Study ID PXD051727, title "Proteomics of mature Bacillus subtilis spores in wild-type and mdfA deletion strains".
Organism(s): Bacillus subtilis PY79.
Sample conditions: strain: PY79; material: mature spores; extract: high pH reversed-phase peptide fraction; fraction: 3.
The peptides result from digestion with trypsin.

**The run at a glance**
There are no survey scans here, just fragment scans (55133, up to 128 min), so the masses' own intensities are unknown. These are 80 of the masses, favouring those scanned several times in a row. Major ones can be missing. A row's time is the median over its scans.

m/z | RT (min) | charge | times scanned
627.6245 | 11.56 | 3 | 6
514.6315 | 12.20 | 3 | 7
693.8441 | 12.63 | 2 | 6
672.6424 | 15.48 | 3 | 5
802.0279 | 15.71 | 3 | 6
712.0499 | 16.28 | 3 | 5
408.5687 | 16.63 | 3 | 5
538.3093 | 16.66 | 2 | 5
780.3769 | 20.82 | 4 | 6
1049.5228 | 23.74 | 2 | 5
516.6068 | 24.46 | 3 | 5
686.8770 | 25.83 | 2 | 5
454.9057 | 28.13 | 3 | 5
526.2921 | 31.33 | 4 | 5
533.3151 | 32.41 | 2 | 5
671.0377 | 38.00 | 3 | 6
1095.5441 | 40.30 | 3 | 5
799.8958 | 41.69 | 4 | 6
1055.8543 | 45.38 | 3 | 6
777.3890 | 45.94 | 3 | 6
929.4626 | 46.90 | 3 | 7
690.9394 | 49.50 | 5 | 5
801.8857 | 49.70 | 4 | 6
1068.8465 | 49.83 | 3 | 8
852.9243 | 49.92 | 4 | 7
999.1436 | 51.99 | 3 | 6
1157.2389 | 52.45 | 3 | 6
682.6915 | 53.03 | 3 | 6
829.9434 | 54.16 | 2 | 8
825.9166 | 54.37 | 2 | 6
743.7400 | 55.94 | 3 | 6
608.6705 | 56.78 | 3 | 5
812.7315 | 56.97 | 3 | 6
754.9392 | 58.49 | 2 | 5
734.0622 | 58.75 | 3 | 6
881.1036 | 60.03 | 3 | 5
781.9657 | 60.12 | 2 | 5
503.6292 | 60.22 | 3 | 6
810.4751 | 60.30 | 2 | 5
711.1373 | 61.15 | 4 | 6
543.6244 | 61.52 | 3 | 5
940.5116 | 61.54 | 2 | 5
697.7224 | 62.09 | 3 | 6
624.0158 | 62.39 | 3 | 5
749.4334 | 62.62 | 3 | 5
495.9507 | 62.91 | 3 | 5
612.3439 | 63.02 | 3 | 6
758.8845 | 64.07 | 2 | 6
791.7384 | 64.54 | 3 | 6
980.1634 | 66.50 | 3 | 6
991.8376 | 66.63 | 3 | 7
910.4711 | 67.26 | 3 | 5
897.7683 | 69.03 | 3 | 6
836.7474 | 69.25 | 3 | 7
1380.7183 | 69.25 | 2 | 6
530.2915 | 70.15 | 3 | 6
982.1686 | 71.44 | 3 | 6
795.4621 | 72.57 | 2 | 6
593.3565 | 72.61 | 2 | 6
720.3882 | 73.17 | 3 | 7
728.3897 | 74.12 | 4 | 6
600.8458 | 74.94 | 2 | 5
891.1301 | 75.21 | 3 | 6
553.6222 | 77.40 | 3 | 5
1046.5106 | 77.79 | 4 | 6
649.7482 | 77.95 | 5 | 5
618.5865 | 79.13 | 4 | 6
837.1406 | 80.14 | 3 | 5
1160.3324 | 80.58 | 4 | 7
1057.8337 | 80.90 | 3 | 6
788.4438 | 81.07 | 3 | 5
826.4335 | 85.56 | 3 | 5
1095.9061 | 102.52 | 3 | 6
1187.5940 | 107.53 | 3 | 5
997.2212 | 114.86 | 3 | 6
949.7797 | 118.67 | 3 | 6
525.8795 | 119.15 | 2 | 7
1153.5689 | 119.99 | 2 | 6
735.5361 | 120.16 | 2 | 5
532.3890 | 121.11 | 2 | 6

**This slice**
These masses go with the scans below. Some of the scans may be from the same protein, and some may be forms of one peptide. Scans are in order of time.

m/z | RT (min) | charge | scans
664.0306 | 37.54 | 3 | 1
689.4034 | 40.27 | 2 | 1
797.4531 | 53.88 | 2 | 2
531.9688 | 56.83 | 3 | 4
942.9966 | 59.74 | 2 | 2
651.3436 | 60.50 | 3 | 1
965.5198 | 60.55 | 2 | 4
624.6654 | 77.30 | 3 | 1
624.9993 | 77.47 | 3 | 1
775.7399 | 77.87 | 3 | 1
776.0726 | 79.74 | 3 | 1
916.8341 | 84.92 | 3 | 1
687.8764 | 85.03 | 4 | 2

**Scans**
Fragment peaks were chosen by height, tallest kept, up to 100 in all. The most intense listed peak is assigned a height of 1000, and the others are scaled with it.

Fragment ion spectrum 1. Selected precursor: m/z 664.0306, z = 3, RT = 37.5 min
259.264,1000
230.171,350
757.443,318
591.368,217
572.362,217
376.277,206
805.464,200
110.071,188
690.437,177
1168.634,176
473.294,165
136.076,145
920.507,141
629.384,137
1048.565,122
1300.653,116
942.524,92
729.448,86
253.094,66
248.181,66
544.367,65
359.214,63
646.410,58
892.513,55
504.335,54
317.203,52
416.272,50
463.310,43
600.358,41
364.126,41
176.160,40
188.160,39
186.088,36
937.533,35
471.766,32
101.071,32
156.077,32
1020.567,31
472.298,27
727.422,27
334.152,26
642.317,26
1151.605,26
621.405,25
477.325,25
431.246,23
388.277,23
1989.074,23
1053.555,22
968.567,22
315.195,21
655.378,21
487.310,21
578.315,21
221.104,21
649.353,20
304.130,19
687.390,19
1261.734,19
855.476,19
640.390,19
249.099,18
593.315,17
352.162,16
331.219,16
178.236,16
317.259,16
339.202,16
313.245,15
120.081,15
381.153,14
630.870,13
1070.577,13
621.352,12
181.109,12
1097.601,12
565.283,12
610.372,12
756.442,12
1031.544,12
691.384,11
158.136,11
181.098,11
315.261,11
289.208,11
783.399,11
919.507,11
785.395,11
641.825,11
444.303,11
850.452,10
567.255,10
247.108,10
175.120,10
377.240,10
Putative IDs:
#1 [TMT6plex]-SVGVGQYQHDVSQK[TMT6plex] (99%)
Peak identities: [(376.277, "y1"), (504.335, "y2"), (591.368, "y3"), (690.437, "y4"), (805.464, "y5"), (942.524, "y6"), (471.766, "y6 2+"), (1070.577, "y7"), (317.203, "b1"), (416.272, "b2"), (473.294, "b3"), (572.362, "b4"), (629.384, "b5"), (757.443, "b6"), (920.507, "b7"), (1048.565, "b8"), (593.315, "b9 2+"), (1300.653, "b10"), (487.310, "y2-NH3"), (1053.555, "y7-NH3"), (1031.544, "b8-NH3"), (641.825, "b10-H2O 2+"), (642.317, "b10-NH3 2+"), (289.208, "a1"), (388.277, "a2"), (544.367, "a4"), (729.448, "a6"), (892.513, "a7"), (1020.567, "a8"), (186.088, "internal-GQ"), (253.094, "internal-HD"), (352.162, "internal-HDV"), (381.153, "internal-QHD"), (101.071, "Imm-Q"), (110.071, "Imm-H"), (136.076, "Imm-Y"), (230.171, "tag ion")]

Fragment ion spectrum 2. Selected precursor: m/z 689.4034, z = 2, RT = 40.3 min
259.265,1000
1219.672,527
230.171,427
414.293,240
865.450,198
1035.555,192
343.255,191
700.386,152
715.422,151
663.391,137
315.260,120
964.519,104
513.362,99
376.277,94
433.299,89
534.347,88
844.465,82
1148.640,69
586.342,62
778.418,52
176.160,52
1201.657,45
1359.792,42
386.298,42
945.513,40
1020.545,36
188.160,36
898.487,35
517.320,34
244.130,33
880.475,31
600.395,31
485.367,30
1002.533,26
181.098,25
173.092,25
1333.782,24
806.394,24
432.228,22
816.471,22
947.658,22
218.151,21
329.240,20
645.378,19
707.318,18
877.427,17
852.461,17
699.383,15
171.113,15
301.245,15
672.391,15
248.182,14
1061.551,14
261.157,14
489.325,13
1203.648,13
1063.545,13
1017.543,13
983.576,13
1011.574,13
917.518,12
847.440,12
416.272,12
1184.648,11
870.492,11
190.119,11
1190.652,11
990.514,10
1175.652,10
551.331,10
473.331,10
Putative IDs:
#1 [TMT6plex]-LAVSDETGK[TMT6plex] (99%)
Peak identities: [(376.277, "y1"), (433.299, "y2"), (534.347, "y3"), (663.391, "y4"), (778.418, "y5"), (865.450, "y6"), (964.519, "y7"), (1035.555, "y8"), (343.255, "b1"), (414.293, "b2"), (513.362, "b3"), (600.395, "b4"), (715.422, "b5"), (844.465, "b6"), (945.513, "b7"), (1002.533, "b8"), (416.272, "y2-NH3"), (517.320, "y3-NH3"), (645.378, "y4-H2O"), (847.440, "y6-H2O"), (1017.543, "y8-H2O"), (315.260, "a1"), (386.298, "a2"), (485.367, "a3"), (816.471, "a6"), (917.518, "a7"), (171.113, "internal-AV"), (230.171, "tag ion")]

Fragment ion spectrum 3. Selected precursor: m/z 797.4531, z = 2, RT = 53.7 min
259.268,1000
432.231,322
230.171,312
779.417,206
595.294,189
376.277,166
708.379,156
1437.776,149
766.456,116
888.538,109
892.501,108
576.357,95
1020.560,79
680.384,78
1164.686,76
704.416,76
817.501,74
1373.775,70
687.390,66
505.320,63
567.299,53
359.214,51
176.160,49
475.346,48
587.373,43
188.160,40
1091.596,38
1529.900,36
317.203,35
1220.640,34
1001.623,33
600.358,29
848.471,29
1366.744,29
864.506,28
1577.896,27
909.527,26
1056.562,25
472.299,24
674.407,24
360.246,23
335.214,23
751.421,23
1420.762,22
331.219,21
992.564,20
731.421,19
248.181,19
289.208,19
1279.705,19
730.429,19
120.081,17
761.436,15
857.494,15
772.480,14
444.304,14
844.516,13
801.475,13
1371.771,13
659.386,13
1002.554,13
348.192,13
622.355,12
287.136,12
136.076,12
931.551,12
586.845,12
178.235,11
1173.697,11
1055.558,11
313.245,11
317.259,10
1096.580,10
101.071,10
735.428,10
Putative IDs:
#1 [TMT6plex]-ELQSLGM[Oxidation]DVK[TMT6plex] (90%)
Peak identities: [(376.277, "y1"), (475.346, "y2"), (359.214, "b1"), (472.299, "b2"), (600.358, "b3"), (687.390, "b4"), (857.494, "b6"), (730.429, "y5-CH4SO"), (1055.558, "b8-CH4SO"), (331.219, "a1"), (444.304, "a2"), (101.071, "Imm-Q"), (230.171, "tag ion")]

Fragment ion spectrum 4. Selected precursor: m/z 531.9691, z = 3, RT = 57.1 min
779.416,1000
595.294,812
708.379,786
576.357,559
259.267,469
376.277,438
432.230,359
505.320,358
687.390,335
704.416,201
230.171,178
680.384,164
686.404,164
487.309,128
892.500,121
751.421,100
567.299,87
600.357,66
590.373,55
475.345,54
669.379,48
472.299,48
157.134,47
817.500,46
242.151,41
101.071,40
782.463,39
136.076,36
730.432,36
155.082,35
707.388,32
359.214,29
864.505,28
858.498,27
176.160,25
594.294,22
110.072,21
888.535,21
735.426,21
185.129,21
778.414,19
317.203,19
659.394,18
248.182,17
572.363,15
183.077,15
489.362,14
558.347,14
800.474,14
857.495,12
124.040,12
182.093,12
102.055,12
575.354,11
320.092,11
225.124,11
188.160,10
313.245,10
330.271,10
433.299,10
Same neutral mass as scan 3, at another charge, but 3 min later. The peaks in common include that scan's b1, b2, b3, b4, b6, y1 and y2.
Putative IDs:
#1 [TMT6plex]-ELQSLGM[Oxidation]DVK[TMT6plex] (99%)
Peak identities: [(376.277, "y1"), (475.345, "y2"), (590.373, "y3"), (359.214, "b1"), (472.299, "b2"), (600.357, "b3"), (687.390, "b4"), (800.474, "b5"), (857.495, "b6"), (730.432, "y5-CH4SO"), (669.379, "b4-H2O"), (782.463, "b5-H2O"), (572.363, "a3"), (659.394, "a4"), (101.071, "Imm-Q"), (102.055, "Imm-E"), (230.171, "tag ion")]
Likely interfering peptide: [TMT6plex]-SDYIALQAEK[TMT6plex] [z=3] - b2 432.230, y2 505.320, y3 576.357, b3 595.294, y4 704.416, b4 708.379, b5 779.416, y5 817.500, y6 888.535, b6 892.500

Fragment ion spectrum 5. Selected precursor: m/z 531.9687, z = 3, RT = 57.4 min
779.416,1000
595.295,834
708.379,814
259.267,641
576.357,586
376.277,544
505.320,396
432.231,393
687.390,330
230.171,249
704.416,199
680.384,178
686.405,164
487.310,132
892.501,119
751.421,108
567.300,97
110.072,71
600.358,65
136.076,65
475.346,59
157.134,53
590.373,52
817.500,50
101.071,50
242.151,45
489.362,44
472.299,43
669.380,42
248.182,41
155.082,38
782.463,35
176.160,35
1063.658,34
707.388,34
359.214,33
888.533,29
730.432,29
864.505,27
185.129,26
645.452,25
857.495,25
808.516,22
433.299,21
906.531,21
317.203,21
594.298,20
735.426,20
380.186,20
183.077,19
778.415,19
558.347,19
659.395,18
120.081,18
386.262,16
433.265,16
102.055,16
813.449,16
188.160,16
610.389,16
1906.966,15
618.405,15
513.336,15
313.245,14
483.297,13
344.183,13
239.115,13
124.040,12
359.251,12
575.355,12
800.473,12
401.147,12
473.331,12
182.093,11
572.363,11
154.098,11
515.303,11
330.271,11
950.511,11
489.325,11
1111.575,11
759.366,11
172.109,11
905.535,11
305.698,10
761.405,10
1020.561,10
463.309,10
Same precursor as scan 4 and at about the same time. Recurring here: scan 4's b2, b3, b4, b5, b6, y1, y2 and y3.
Putative IDs:
#1 [TMT6plex]-ELQSLGM[Oxidation]DVK[TMT6plex] (90%)
Peak identities: [(376.277, "y1"), (475.346, "y2"), (590.373, "y3"), (359.214, "b1"), (472.299, "b2"), (600.358, "b3"), (687.390, "b4"), (800.473, "b5"), (857.495, "b6"), (359.251, "y1-NH3"), (730.432, "y5-CH4SO"), (669.380, "b4-H2O"), (782.463, "b5-H2O"), (572.363, "a3"), (659.395, "a4"), (101.071, "Imm-Q"), (102.055, "Imm-E"), (230.171, "tag ion")]
Likely interfering peptide: [TMT6plex]-SDYIALQAEK[TMT6plex] [z=3] - b2 432.231, y2 505.320, y3 576.357, b3 595.295, y4 704.416, b4 708.379, b5 779.416, y5 817.500, y6 888.533, b6 892.501, b7 1020.561

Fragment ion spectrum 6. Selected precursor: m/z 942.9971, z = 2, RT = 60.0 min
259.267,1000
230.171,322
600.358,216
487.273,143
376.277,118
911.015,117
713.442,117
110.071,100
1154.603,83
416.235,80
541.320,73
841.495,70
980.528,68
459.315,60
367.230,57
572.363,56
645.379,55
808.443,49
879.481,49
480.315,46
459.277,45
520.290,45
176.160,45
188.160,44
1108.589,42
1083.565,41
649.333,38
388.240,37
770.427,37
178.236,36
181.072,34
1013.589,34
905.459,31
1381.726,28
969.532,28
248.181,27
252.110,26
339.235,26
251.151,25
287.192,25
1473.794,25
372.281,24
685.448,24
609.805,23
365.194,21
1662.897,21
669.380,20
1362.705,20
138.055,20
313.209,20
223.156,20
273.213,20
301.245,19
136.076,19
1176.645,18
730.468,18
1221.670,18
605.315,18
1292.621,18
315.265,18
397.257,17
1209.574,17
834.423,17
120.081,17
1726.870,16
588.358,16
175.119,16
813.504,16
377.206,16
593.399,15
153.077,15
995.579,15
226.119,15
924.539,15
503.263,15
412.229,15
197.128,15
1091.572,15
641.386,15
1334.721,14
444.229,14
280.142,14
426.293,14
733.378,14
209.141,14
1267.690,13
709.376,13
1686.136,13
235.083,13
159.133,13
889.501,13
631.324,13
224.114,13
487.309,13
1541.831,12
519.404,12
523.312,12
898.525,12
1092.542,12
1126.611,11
Putative IDs:
#1 [TMT6plex]-HIIAEQISDEPTFR (65%)
#2 something unlisted (35%)
Peak identities: [(175.119, "y1"), (520.290, "y4"), (649.333, "y5"), (1092.542, "y9"), (1292.621, "y11"), (367.230, "b1"), (480.315, "b2"), (593.399, "b3"), (503.263, "y4-NH3"), (631.324, "y5-H2O"), (339.235, "a1"), (110.071, "Imm-H"), (120.081, "Imm-F"), (230.171, "tag ion")]
Likely interfering peptide: [TMT6plex]-GEALIQTAYGEM[Oxidation]K[TMT6plex] [z=2] - y1 376.277, b2 416.235, b3 487.273, y2 523.312, b4 600.358, y4 709.376, b5 713.442, b8 1013.589, b9 1176.645

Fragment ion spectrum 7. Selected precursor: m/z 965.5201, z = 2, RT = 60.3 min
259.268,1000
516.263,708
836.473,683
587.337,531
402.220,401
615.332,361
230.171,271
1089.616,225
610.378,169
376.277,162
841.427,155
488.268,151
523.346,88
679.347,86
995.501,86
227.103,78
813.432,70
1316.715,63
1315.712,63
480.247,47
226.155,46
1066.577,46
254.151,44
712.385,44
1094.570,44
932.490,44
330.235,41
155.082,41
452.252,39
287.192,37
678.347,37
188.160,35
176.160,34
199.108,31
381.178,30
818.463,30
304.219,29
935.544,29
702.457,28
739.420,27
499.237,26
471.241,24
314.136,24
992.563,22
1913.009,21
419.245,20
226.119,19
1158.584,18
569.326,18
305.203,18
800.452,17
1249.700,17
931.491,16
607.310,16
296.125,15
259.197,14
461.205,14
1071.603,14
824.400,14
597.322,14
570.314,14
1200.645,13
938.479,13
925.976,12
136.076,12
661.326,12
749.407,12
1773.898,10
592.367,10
Putative IDs:
#1 [TMT6plex]-GDNVPEPGVPESFK[TMT6plex] (99%)
Peak identities: [(376.277, "y1"), (523.346, "y2"), (610.378, "y3"), (739.420, "y4"), (836.473, "y5"), (935.544, "y6"), (992.563, "y7"), (1089.616, "y8"), (1315.712, "y10"), (287.192, "b1"), (402.220, "b2"), (516.263, "b3"), (615.332, "b4"), (712.385, "b5"), (841.427, "b6"), (938.479, "b7"), (995.501, "b8"), (1094.570, "b9"), (592.367, "y3-H2O"), (818.463, "y5-H2O"), (1071.603, "y8-H2O"), (1200.645, "y9-H2O"), (813.432, "y13-H2O 2+"), (499.237, "b3-NH3"), (597.322, "b4-H2O"), (824.400, "b6-NH3"), (259.197, "a1"), (488.268, "a3"), (587.337, "a4"), (1066.577, "a9"), (155.082, "internal-PG"), (199.108, "internal-PE-CO"), (227.103, "internal-PE"), (254.151, "internal-PGV"), (296.125, "internal-PES-H2O"), (314.136, "internal-PES"), (381.178, "internal-PEPG"), (461.205, "internal-PESF"), (480.247, "internal-PEPGV"), (230.171, "tag ion"), (1316.715, "y10 isotope")]

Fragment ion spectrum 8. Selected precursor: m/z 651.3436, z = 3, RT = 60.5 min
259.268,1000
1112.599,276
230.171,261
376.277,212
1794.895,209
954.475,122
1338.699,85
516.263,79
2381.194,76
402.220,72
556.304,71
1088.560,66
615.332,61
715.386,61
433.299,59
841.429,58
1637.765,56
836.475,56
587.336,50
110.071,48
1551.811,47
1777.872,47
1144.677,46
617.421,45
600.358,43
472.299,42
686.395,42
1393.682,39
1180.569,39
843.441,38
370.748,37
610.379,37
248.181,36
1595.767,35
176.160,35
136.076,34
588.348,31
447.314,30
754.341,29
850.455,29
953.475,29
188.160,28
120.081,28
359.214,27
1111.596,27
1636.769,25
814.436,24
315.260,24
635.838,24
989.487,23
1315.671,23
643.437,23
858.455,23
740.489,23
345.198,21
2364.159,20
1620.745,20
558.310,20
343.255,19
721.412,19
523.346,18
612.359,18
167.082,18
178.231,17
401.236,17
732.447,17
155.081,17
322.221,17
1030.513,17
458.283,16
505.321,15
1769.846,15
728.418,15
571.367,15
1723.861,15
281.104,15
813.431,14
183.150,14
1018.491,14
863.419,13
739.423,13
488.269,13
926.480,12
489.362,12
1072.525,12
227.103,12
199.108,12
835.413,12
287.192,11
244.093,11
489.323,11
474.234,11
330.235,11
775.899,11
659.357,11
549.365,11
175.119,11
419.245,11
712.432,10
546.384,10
Compared with scan 7, the neutral mass is about 21.98 Da heavier. The peaks in common include that scan's b1, b2, b3, b4, b6, y1, y2 and y3. Moved by the same mass: that scan's y5 to 858.455, y8 to 1111.596.
Putative IDs:
#1 [TMT6plex]-GDNVPEPGVPESFK[TMT6plex] with a sodium ion in place of a proton (+21.982 Da); the site is not settled (90%)
Peak identities: [(376.277, "y1"), (523.346, "y2"), (610.379, "y3"), (858.455, "y5"), (1111.596, "y8"), (556.304, "y8 2+"), (287.192, "b1"), (402.220, "b2"), (516.263, "b3"), (615.332, "b4"), (841.429, "b6"), (488.269, "a3"), (587.336, "a4"), (813.431, "a6"), (120.081, "Imm-F"), (230.171, "tag ion")]

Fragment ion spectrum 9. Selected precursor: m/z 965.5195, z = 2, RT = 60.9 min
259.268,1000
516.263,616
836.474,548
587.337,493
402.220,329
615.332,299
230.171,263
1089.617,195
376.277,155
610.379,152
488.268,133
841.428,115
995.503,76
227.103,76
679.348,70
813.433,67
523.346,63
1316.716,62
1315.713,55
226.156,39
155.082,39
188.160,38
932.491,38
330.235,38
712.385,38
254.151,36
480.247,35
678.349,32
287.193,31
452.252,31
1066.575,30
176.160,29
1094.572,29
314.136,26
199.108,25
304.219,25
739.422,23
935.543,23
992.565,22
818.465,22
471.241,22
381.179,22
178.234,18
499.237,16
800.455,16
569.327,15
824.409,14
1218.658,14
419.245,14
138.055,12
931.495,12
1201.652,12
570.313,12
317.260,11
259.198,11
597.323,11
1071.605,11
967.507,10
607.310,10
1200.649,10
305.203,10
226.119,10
The same precursor as scan 7. The peaks in common include scan 7's y2, y3, y4, y5, y6, y7, y8 and y10.
Putative IDs:
#1 [TMT6plex]-GDNVPEPGVPESFK[TMT6plex] (99%)
Peak identities: [(376.277, "y1"), (523.346, "y2"), (610.379, "y3"), (739.422, "y4"), (836.474, "y5"), (935.543, "y6"), (992.565, "y7"), (1089.617, "y8"), (1218.658, "y9"), (1315.713, "y10"), (287.193, "b1"), (402.220, "b2"), (516.263, "b3"), (615.332, "b4"), (712.385, "b5"), (841.428, "b6"), (995.503, "b8"), (1094.572, "b9"), (818.465, "y5-H2O"), (1071.605, "y8-H2O"), (1200.649, "y9-H2O"), (813.433, "y13-H2O 2+"), (499.237, "b3-NH3"), (597.323, "b4-H2O"), (824.409, "b6-NH3"), (259.198, "a1"), (488.268, "a3"), (587.337, "a4"), (967.507, "a8"), (1066.575, "a9"), (155.082, "internal-PG"), (199.108, "internal-PE-CO"), (227.103, "internal-PE"), (254.151, "internal-PGV"), (314.136, "internal-PES"), (381.179, "internal-PEPG"), (480.247, "internal-PEPGV"), (230.171, "tag ion"), (1201.652, "y9-H2O isotope"), (1316.716, "y10 isotope")]

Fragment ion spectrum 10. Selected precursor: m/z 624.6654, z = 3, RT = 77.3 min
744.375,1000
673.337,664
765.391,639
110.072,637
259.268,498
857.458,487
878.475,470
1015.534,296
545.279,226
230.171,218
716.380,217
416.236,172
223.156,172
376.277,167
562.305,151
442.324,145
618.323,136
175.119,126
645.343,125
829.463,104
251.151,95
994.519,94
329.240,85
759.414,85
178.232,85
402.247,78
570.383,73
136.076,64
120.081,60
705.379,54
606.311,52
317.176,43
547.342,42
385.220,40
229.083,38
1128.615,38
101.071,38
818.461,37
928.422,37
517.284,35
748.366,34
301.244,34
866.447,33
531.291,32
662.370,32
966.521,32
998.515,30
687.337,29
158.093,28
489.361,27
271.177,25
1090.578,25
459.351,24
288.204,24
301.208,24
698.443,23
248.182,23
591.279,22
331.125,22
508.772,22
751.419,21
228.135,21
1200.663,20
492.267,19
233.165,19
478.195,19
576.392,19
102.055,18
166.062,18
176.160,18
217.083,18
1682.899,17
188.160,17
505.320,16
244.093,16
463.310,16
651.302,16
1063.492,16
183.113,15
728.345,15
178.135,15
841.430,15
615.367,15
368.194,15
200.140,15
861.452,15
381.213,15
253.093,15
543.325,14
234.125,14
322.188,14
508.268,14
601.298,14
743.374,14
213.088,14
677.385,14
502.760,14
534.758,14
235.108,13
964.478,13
Putative IDs:
#1 [TMT6plex]-ADEQAIHIFSENLR (99%)
Peak identities: [(175.119, "y1"), (288.204, "y2"), (402.247, "y3"), (531.291, "y4"), (618.323, "y5"), (765.391, "y6"), (878.475, "y7"), (1015.534, "y8"), (508.268, "y8 2+"), (1128.615, "y9"), (301.208, "b1"), (416.236, "b2"), (545.279, "b3"), (673.337, "b4"), (744.375, "b5"), (857.458, "b6"), (994.519, "b7"), (158.093, "y1-NH3"), (271.177, "y2-NH3"), (385.220, "y3-NH3"), (601.298, "y5-NH3"), (748.366, "y6-NH3"), (861.452, "y7-NH3"), (998.515, "y8-NH3"), (1090.578, "b8-NH3"), (517.284, "a3"), (645.343, "a4"), (716.380, "a5"), (829.463, "a6"), (966.521, "a7"), (200.140, "internal-NL-CO"), (217.083, "internal-SE"), (223.156, "internal-IH-CO"), (228.135, "internal-NL"), (235.108, "internal-FS"), (244.093, "internal-EN"), (251.151, "internal-IH"), (322.188, "internal-AIH"), (331.125, "internal-SEN"), (478.195, "internal-FSEN"), (101.071, "Imm-Q"), (102.055, "Imm-E"), (110.072, "Imm-H"), (120.081, "Imm-F"), (230.171, "tag ion")]

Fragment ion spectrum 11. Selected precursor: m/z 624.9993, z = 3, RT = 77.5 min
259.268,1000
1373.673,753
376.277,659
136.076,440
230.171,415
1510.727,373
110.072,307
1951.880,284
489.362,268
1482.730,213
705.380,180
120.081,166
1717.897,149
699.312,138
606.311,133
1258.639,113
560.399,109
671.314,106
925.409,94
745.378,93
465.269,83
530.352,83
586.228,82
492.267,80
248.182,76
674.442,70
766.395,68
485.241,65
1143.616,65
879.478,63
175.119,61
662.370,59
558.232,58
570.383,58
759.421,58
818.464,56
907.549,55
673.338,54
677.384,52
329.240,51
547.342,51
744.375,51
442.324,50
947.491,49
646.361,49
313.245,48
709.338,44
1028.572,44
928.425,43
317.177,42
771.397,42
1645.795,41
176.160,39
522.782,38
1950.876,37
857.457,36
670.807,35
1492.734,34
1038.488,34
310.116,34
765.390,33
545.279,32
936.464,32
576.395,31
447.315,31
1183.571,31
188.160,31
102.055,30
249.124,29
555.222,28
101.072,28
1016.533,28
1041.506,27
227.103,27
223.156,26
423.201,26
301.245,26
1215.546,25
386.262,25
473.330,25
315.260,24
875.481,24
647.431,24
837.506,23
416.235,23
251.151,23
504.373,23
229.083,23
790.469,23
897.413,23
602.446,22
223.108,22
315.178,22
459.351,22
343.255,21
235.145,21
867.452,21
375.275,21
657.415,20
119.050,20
Putative IDs:
#1 [TMT6plex]-ADEQAIHIFSENLR via the M+1 peak (30%)
#2 something unlisted (70%)
Peak identities: [(175.119, "y1"), (765.390, "y6"), (416.235, "b2"), (545.279, "b3"), (673.338, "b4"), (744.375, "b5"), (857.457, "b6"), (101.072, "Imm-Q"), (102.055, "Imm-E"), (110.072, "Imm-H"), (120.081, "Imm-F"), (230.171, "tag ion"), (745.378, "b5 isotope"), (766.395, "y6 isotope")]

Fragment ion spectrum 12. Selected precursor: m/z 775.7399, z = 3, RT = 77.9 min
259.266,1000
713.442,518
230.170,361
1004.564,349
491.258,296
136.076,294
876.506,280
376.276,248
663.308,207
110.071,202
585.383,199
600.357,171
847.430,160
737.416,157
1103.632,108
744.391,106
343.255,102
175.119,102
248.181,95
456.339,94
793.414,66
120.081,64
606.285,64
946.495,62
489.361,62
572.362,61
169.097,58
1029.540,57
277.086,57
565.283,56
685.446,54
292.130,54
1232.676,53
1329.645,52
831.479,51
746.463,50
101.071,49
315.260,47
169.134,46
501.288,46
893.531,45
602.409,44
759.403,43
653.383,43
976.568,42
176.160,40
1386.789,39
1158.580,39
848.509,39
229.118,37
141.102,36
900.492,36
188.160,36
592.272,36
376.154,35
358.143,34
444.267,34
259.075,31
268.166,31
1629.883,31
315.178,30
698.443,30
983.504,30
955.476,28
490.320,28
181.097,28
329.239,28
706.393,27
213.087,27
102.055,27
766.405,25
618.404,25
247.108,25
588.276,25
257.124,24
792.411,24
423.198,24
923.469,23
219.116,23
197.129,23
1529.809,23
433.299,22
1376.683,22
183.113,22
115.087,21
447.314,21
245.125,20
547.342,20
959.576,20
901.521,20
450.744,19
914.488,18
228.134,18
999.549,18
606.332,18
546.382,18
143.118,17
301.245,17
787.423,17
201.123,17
Putative IDs:
#1 [TMT6plex]-ILEQYQVEM[Oxidation]VAIGN[Deamidated]GTASR (99%)
Peak identities: [(175.119, "y1"), (491.258, "y5"), (606.285, "y6"), (663.308, "y7"), (847.430, "y9"), (946.495, "y10"), (343.255, "b1"), (456.339, "b2"), (585.383, "b3"), (713.442, "b4"), (876.506, "b5"), (1004.564, "b6"), (1103.632, "b7"), (1232.676, "b8"), (245.125, "y2-NH3"), (315.178, "y3-H2O"), (588.276, "y6-H2O"), (1029.540, "y11-CH4SO"), (1158.580, "y12-CH4SO"), (315.260, "a1"), (685.446, "a4"), (848.509, "a5"), (976.568, "a6"), (358.143, "internal-VEM[Oxidation]-H2O"), (376.154, "internal-VEM[Oxidation]"), (101.071, "Imm-Q"), (102.055, "Imm-E"), (136.076, "Imm-Y"), (230.170, "tag ion")]

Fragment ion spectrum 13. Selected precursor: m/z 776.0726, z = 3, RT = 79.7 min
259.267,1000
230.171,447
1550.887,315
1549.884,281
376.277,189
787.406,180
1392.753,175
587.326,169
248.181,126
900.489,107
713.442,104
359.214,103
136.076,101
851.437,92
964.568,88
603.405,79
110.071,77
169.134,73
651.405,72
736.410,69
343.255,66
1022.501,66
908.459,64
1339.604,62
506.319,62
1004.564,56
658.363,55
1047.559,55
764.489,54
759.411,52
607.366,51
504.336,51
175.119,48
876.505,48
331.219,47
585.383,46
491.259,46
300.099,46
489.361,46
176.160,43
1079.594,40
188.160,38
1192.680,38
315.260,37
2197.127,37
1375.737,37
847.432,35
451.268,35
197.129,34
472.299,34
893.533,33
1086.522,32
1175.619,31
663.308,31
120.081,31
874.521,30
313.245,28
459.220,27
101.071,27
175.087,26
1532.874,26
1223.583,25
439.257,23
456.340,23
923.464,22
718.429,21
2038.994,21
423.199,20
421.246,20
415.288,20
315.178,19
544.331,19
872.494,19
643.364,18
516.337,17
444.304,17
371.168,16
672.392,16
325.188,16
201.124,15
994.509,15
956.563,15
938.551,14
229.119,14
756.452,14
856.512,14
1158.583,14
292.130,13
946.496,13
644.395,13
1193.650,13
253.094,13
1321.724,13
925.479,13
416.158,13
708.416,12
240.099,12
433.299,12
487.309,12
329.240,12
Putative IDs:
#1 [TMT6plex]-ILEQYQVEM[Oxidation]VAIGN[Deamidated]GTASR via the M+1 peak (70%)
#2 something unlisted (30%)
Peak identities: [(175.119, "y1"), (491.259, "y5"), (663.308, "y7"), (847.432, "y9"), (946.496, "y10"), (343.255, "b1"), (456.340, "b2"), (585.383, "b3"), (713.442, "b4"), (876.505, "b5"), (1004.564, "b6"), (315.178, "y3-H2O"), (1158.583, "y12-CH4SO"), (315.260, "a1"), (101.071, "Imm-Q"), (136.076, "Imm-Y"), (230.171, "tag ion")]

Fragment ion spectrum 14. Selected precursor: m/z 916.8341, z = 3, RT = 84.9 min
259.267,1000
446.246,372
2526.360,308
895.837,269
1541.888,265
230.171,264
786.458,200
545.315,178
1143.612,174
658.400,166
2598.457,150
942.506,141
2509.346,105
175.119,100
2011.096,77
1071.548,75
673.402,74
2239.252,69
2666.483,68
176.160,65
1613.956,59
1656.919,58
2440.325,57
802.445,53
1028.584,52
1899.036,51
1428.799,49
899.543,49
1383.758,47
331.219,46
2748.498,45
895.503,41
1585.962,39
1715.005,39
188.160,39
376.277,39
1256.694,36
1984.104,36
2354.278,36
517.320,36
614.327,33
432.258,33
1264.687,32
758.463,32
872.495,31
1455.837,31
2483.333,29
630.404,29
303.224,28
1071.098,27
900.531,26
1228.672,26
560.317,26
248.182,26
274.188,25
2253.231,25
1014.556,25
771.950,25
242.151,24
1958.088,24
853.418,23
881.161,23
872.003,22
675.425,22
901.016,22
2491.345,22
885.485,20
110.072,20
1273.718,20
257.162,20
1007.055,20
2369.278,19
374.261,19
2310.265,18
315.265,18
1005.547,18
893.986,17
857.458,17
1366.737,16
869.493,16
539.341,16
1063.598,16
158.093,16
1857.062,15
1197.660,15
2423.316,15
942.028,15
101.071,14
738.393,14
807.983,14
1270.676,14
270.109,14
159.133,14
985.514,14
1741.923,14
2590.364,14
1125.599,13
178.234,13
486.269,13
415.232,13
Putative IDs:
#1 [TMT6plex]-TDVLQLEDLK[TMT6plex]EGM[Oxidation]ELQGTVR (99%)
Peak identities: [(175.119, "y1"), (274.188, "y2"), (432.258, "y4"), (560.317, "y5"), (673.402, "y6"), (802.445, "y7"), (331.219, "b1"), (446.246, "b2"), (545.315, "b3"), (658.400, "b4"), (786.458, "b5"), (899.543, "b6"), (1028.584, "b7"), (1143.612, "b8"), (1256.694, "b9"), (1613.956, "b10"), (872.003, "b11 2+"), (158.093, "y1-NH3"), (257.162, "y2-NH3"), (415.232, "y4-NH3"), (885.485, "y8-CH4SO"), (942.506, "y9-CH4SO"), (1071.548, "y10-CH4SO"), (1428.799, "y11-CH4SO"), (738.393, "y11-NH3 2+"), (1541.888, "y12-CH4SO"), (1656.919, "y13-CH4SO"), (1899.036, "y15-CH4SO"), (2239.252, "y18-CH4SO"), (2354.278, "y19-CH4SO"), (1125.599, "b8-H2O"), (2253.231, "b16-CH4SO"), (2310.265, "b17-CH4SO"), (303.224, "a1"), (517.320, "a3"), (630.404, "a4"), (758.463, "a5"), (1585.962, "a10"), (895.503, "prec-CH4SO 3+"), (2748.498, "prec"), (101.071, "Imm-Q"), (230.171, "tag ion")]

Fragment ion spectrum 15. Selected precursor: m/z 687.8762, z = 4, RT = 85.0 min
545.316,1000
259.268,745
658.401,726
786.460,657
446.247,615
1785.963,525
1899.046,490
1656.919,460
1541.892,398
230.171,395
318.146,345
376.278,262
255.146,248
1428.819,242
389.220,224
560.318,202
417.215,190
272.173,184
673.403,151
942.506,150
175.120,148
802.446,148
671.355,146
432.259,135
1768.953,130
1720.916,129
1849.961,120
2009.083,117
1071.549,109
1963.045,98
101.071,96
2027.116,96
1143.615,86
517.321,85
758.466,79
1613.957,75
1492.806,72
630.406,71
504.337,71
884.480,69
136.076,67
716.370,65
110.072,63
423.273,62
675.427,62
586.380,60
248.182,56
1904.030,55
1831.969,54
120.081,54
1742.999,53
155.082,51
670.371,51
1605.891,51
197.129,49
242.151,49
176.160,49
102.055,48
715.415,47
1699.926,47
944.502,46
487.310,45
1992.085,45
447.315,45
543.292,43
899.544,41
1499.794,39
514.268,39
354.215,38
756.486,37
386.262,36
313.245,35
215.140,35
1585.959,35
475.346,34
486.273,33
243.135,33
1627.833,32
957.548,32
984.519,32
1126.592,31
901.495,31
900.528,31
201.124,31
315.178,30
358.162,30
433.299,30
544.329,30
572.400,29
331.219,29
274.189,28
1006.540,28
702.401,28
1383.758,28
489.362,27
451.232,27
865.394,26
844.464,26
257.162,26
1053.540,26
The same neutral mass as scan 14, in a different charge state and at about the same time. The peaks in common include scan 14's b8, b10, y1, y2, y4, y5, y6 and y7.
Putative IDs:
#1 [TMT6plex]-TDVLQLEDLK[TMT6plex]EGM[Oxidation]ELQGTVR (99%)
Peak identities: [(175.120, "y1"), (274.189, "y2"), (432.259, "y4"), (560.318, "y5"), (673.403, "y6"), (802.446, "y7"), (1492.806, "y11"), (1605.891, "y12"), (1720.916, "y13"), (1849.961, "y14"), (1963.045, "y15"), (331.219, "b1"), (446.247, "b2"), (545.316, "b3"), (658.401, "b4"), (786.460, "b5"), (899.544, "b6"), (1143.615, "b8"), (1613.957, "b10"), (1742.999, "b11"), (257.162, "y2-NH3"), (543.292, "y5-NH3"), (942.506, "y9-CH4SO"), (1071.549, "y10-CH4SO"), (1541.892, "y12-CH4SO"), (1656.919, "y13-CH4SO"), (1785.963, "y14-CH4SO"), (1899.046, "y15-CH4SO"), (2027.116, "y16-CH4SO"), (1126.592, "b8-NH3"), (517.321, "a3"), (630.406, "a4"), (758.466, "a5"), (1585.959, "a10"), (358.162, "internal-LED"), (544.329, "internal-K[TMT6plex]EG"), (586.380, "internal-DLK[TMT6plex]"), (101.071, "Imm-Q"), (102.055, "Imm-E"), (230.171, "tag ion")]

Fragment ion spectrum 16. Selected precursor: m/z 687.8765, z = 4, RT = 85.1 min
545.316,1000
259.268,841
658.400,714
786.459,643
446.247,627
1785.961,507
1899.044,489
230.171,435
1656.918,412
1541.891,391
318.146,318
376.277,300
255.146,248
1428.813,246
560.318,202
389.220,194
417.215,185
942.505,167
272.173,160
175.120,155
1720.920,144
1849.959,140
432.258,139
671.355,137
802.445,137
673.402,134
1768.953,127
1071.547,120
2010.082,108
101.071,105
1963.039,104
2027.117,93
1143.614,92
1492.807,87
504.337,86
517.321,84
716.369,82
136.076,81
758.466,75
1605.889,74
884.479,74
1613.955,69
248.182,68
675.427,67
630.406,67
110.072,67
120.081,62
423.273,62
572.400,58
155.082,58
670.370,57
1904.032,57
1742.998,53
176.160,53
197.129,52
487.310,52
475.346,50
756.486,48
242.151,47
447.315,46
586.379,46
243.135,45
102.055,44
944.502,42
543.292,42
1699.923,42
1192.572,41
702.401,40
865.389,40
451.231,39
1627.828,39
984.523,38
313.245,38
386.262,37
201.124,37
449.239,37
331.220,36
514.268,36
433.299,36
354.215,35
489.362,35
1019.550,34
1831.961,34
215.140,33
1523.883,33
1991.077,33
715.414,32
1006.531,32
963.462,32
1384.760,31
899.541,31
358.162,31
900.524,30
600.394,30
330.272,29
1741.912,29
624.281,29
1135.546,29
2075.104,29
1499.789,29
The same precursor as scan 15 and at about the same time. Shared peaks include that scan's y5, y6, y7, y11, y12, y13, y14 and y15.
Putative IDs:
#1 [TMT6plex]-TDVLQLEDLK[TMT6plex]EGM[Oxidation]ELQGTVR (99%)
Peak identities: [(175.120, "y1"), (432.258, "y4"), (560.318, "y5"), (673.402, "y6"), (802.445, "y7"), (1135.546, "y10"), (1492.807, "y11"), (1605.889, "y12"), (1720.920, "y13"), (1849.959, "y14"), (1963.039, "y15"), (331.220, "b1"), (446.247, "b2"), (545.316, "b3"), (658.400, "b4"), (786.459, "b5"), (899.541, "b6"), (1143.614, "b8"), (1613.955, "b10"), (1742.998, "b11"), (543.292, "y5-NH3"), (942.505, "y9-CH4SO"), (1071.547, "y10-CH4SO"), (1428.813, "y11-CH4SO"), (1541.891, "y12-CH4SO"), (1656.918, "y13-CH4SO"), (1785.961, "y14-CH4SO"), (1831.961, "y14-H2O"), (1899.044, "y15-CH4SO"), (2027.117, "y16-CH4SO"), (517.321, "a3"), (630.406, "a4"), (758.466, "a5"), (358.162, "internal-LED"), (586.379, "internal-DLK[TMT6plex]"), (600.394, "internal-LK[TMT6plex]E"), (101.071, "Imm-Q"), (102.055, "Imm-E"), (230.171, "tag ion")]

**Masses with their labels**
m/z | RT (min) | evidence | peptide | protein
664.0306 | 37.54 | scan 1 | [TMT6plex]-SVGVGQYQHDVSQK[TMT6plex] | ydcI
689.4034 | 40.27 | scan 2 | [TMT6plex]-LAVSDETGK[TMT6plex] | ydcI
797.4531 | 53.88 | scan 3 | [TMT6plex]-ELQSLGM[Oxidation]DVK[TMT6plex] | rpoB
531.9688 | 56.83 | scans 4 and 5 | [TMT6plex]-ELQSLGM[Oxidation]DVK[TMT6plex] | rpoB
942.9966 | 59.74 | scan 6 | [TMT6plex]-HIIAEQISDEPTFR (uncertain) | ydcI, if the peptide is right
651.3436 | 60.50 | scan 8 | [TMT6plex]-GDNVPEPGVPESFK[TMT6plex] plus a sodium ion in place of a proton (+21.982 Da), site not determined | rpoB
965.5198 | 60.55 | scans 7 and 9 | [TMT6plex]-GDNVPEPGVPESFK[TMT6plex] | rpoB
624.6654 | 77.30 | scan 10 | [TMT6plex]-ADEQAIHIFSENLR | ydcI
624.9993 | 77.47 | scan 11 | [TMT6plex]-ADEQAIHIFSENLR via the M+1 peak (only a guess) | ydcI, if the peptide is right
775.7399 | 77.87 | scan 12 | [TMT6plex]-ILEQYQVEM[Oxidation]VAIGN[Deamidated]GTASR | ydcI
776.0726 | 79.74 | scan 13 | [TMT6plex]-ILEQYQVEM[Oxidation]VAIGN[Deamidated]GTASR via the M+1 peak (uncertain) | ydcI, if the peptide is right
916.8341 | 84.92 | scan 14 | [TMT6plex]-TDVLQLEDLK[TMT6plex]EGM[Oxidation]ELQGTVR | ydcI
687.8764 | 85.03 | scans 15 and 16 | [TMT6plex]-TDVLQLEDLK[TMT6plex]EGM[Oxidation]ELQGTVR | ydcI

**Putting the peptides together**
- Scans 1, 2, 10, 12, 14, 15 and 16: 5 peptides of Uncharacterized protein YdcI (ydcI, O31489). These scans cover residues 297-310, 336-344, 370-388, 459-472 and 638-657 of its 719 residues. Scans 6, 11 and 13 may belong here too.
- Scans 3, 4, 5, 7, 8 and 9: 2 peptides of DNA-directed RNA polymerase subunit beta (rpoB, P37870). These scans cover residues 1116-1129 and 1134-1143 of its 1193 residues.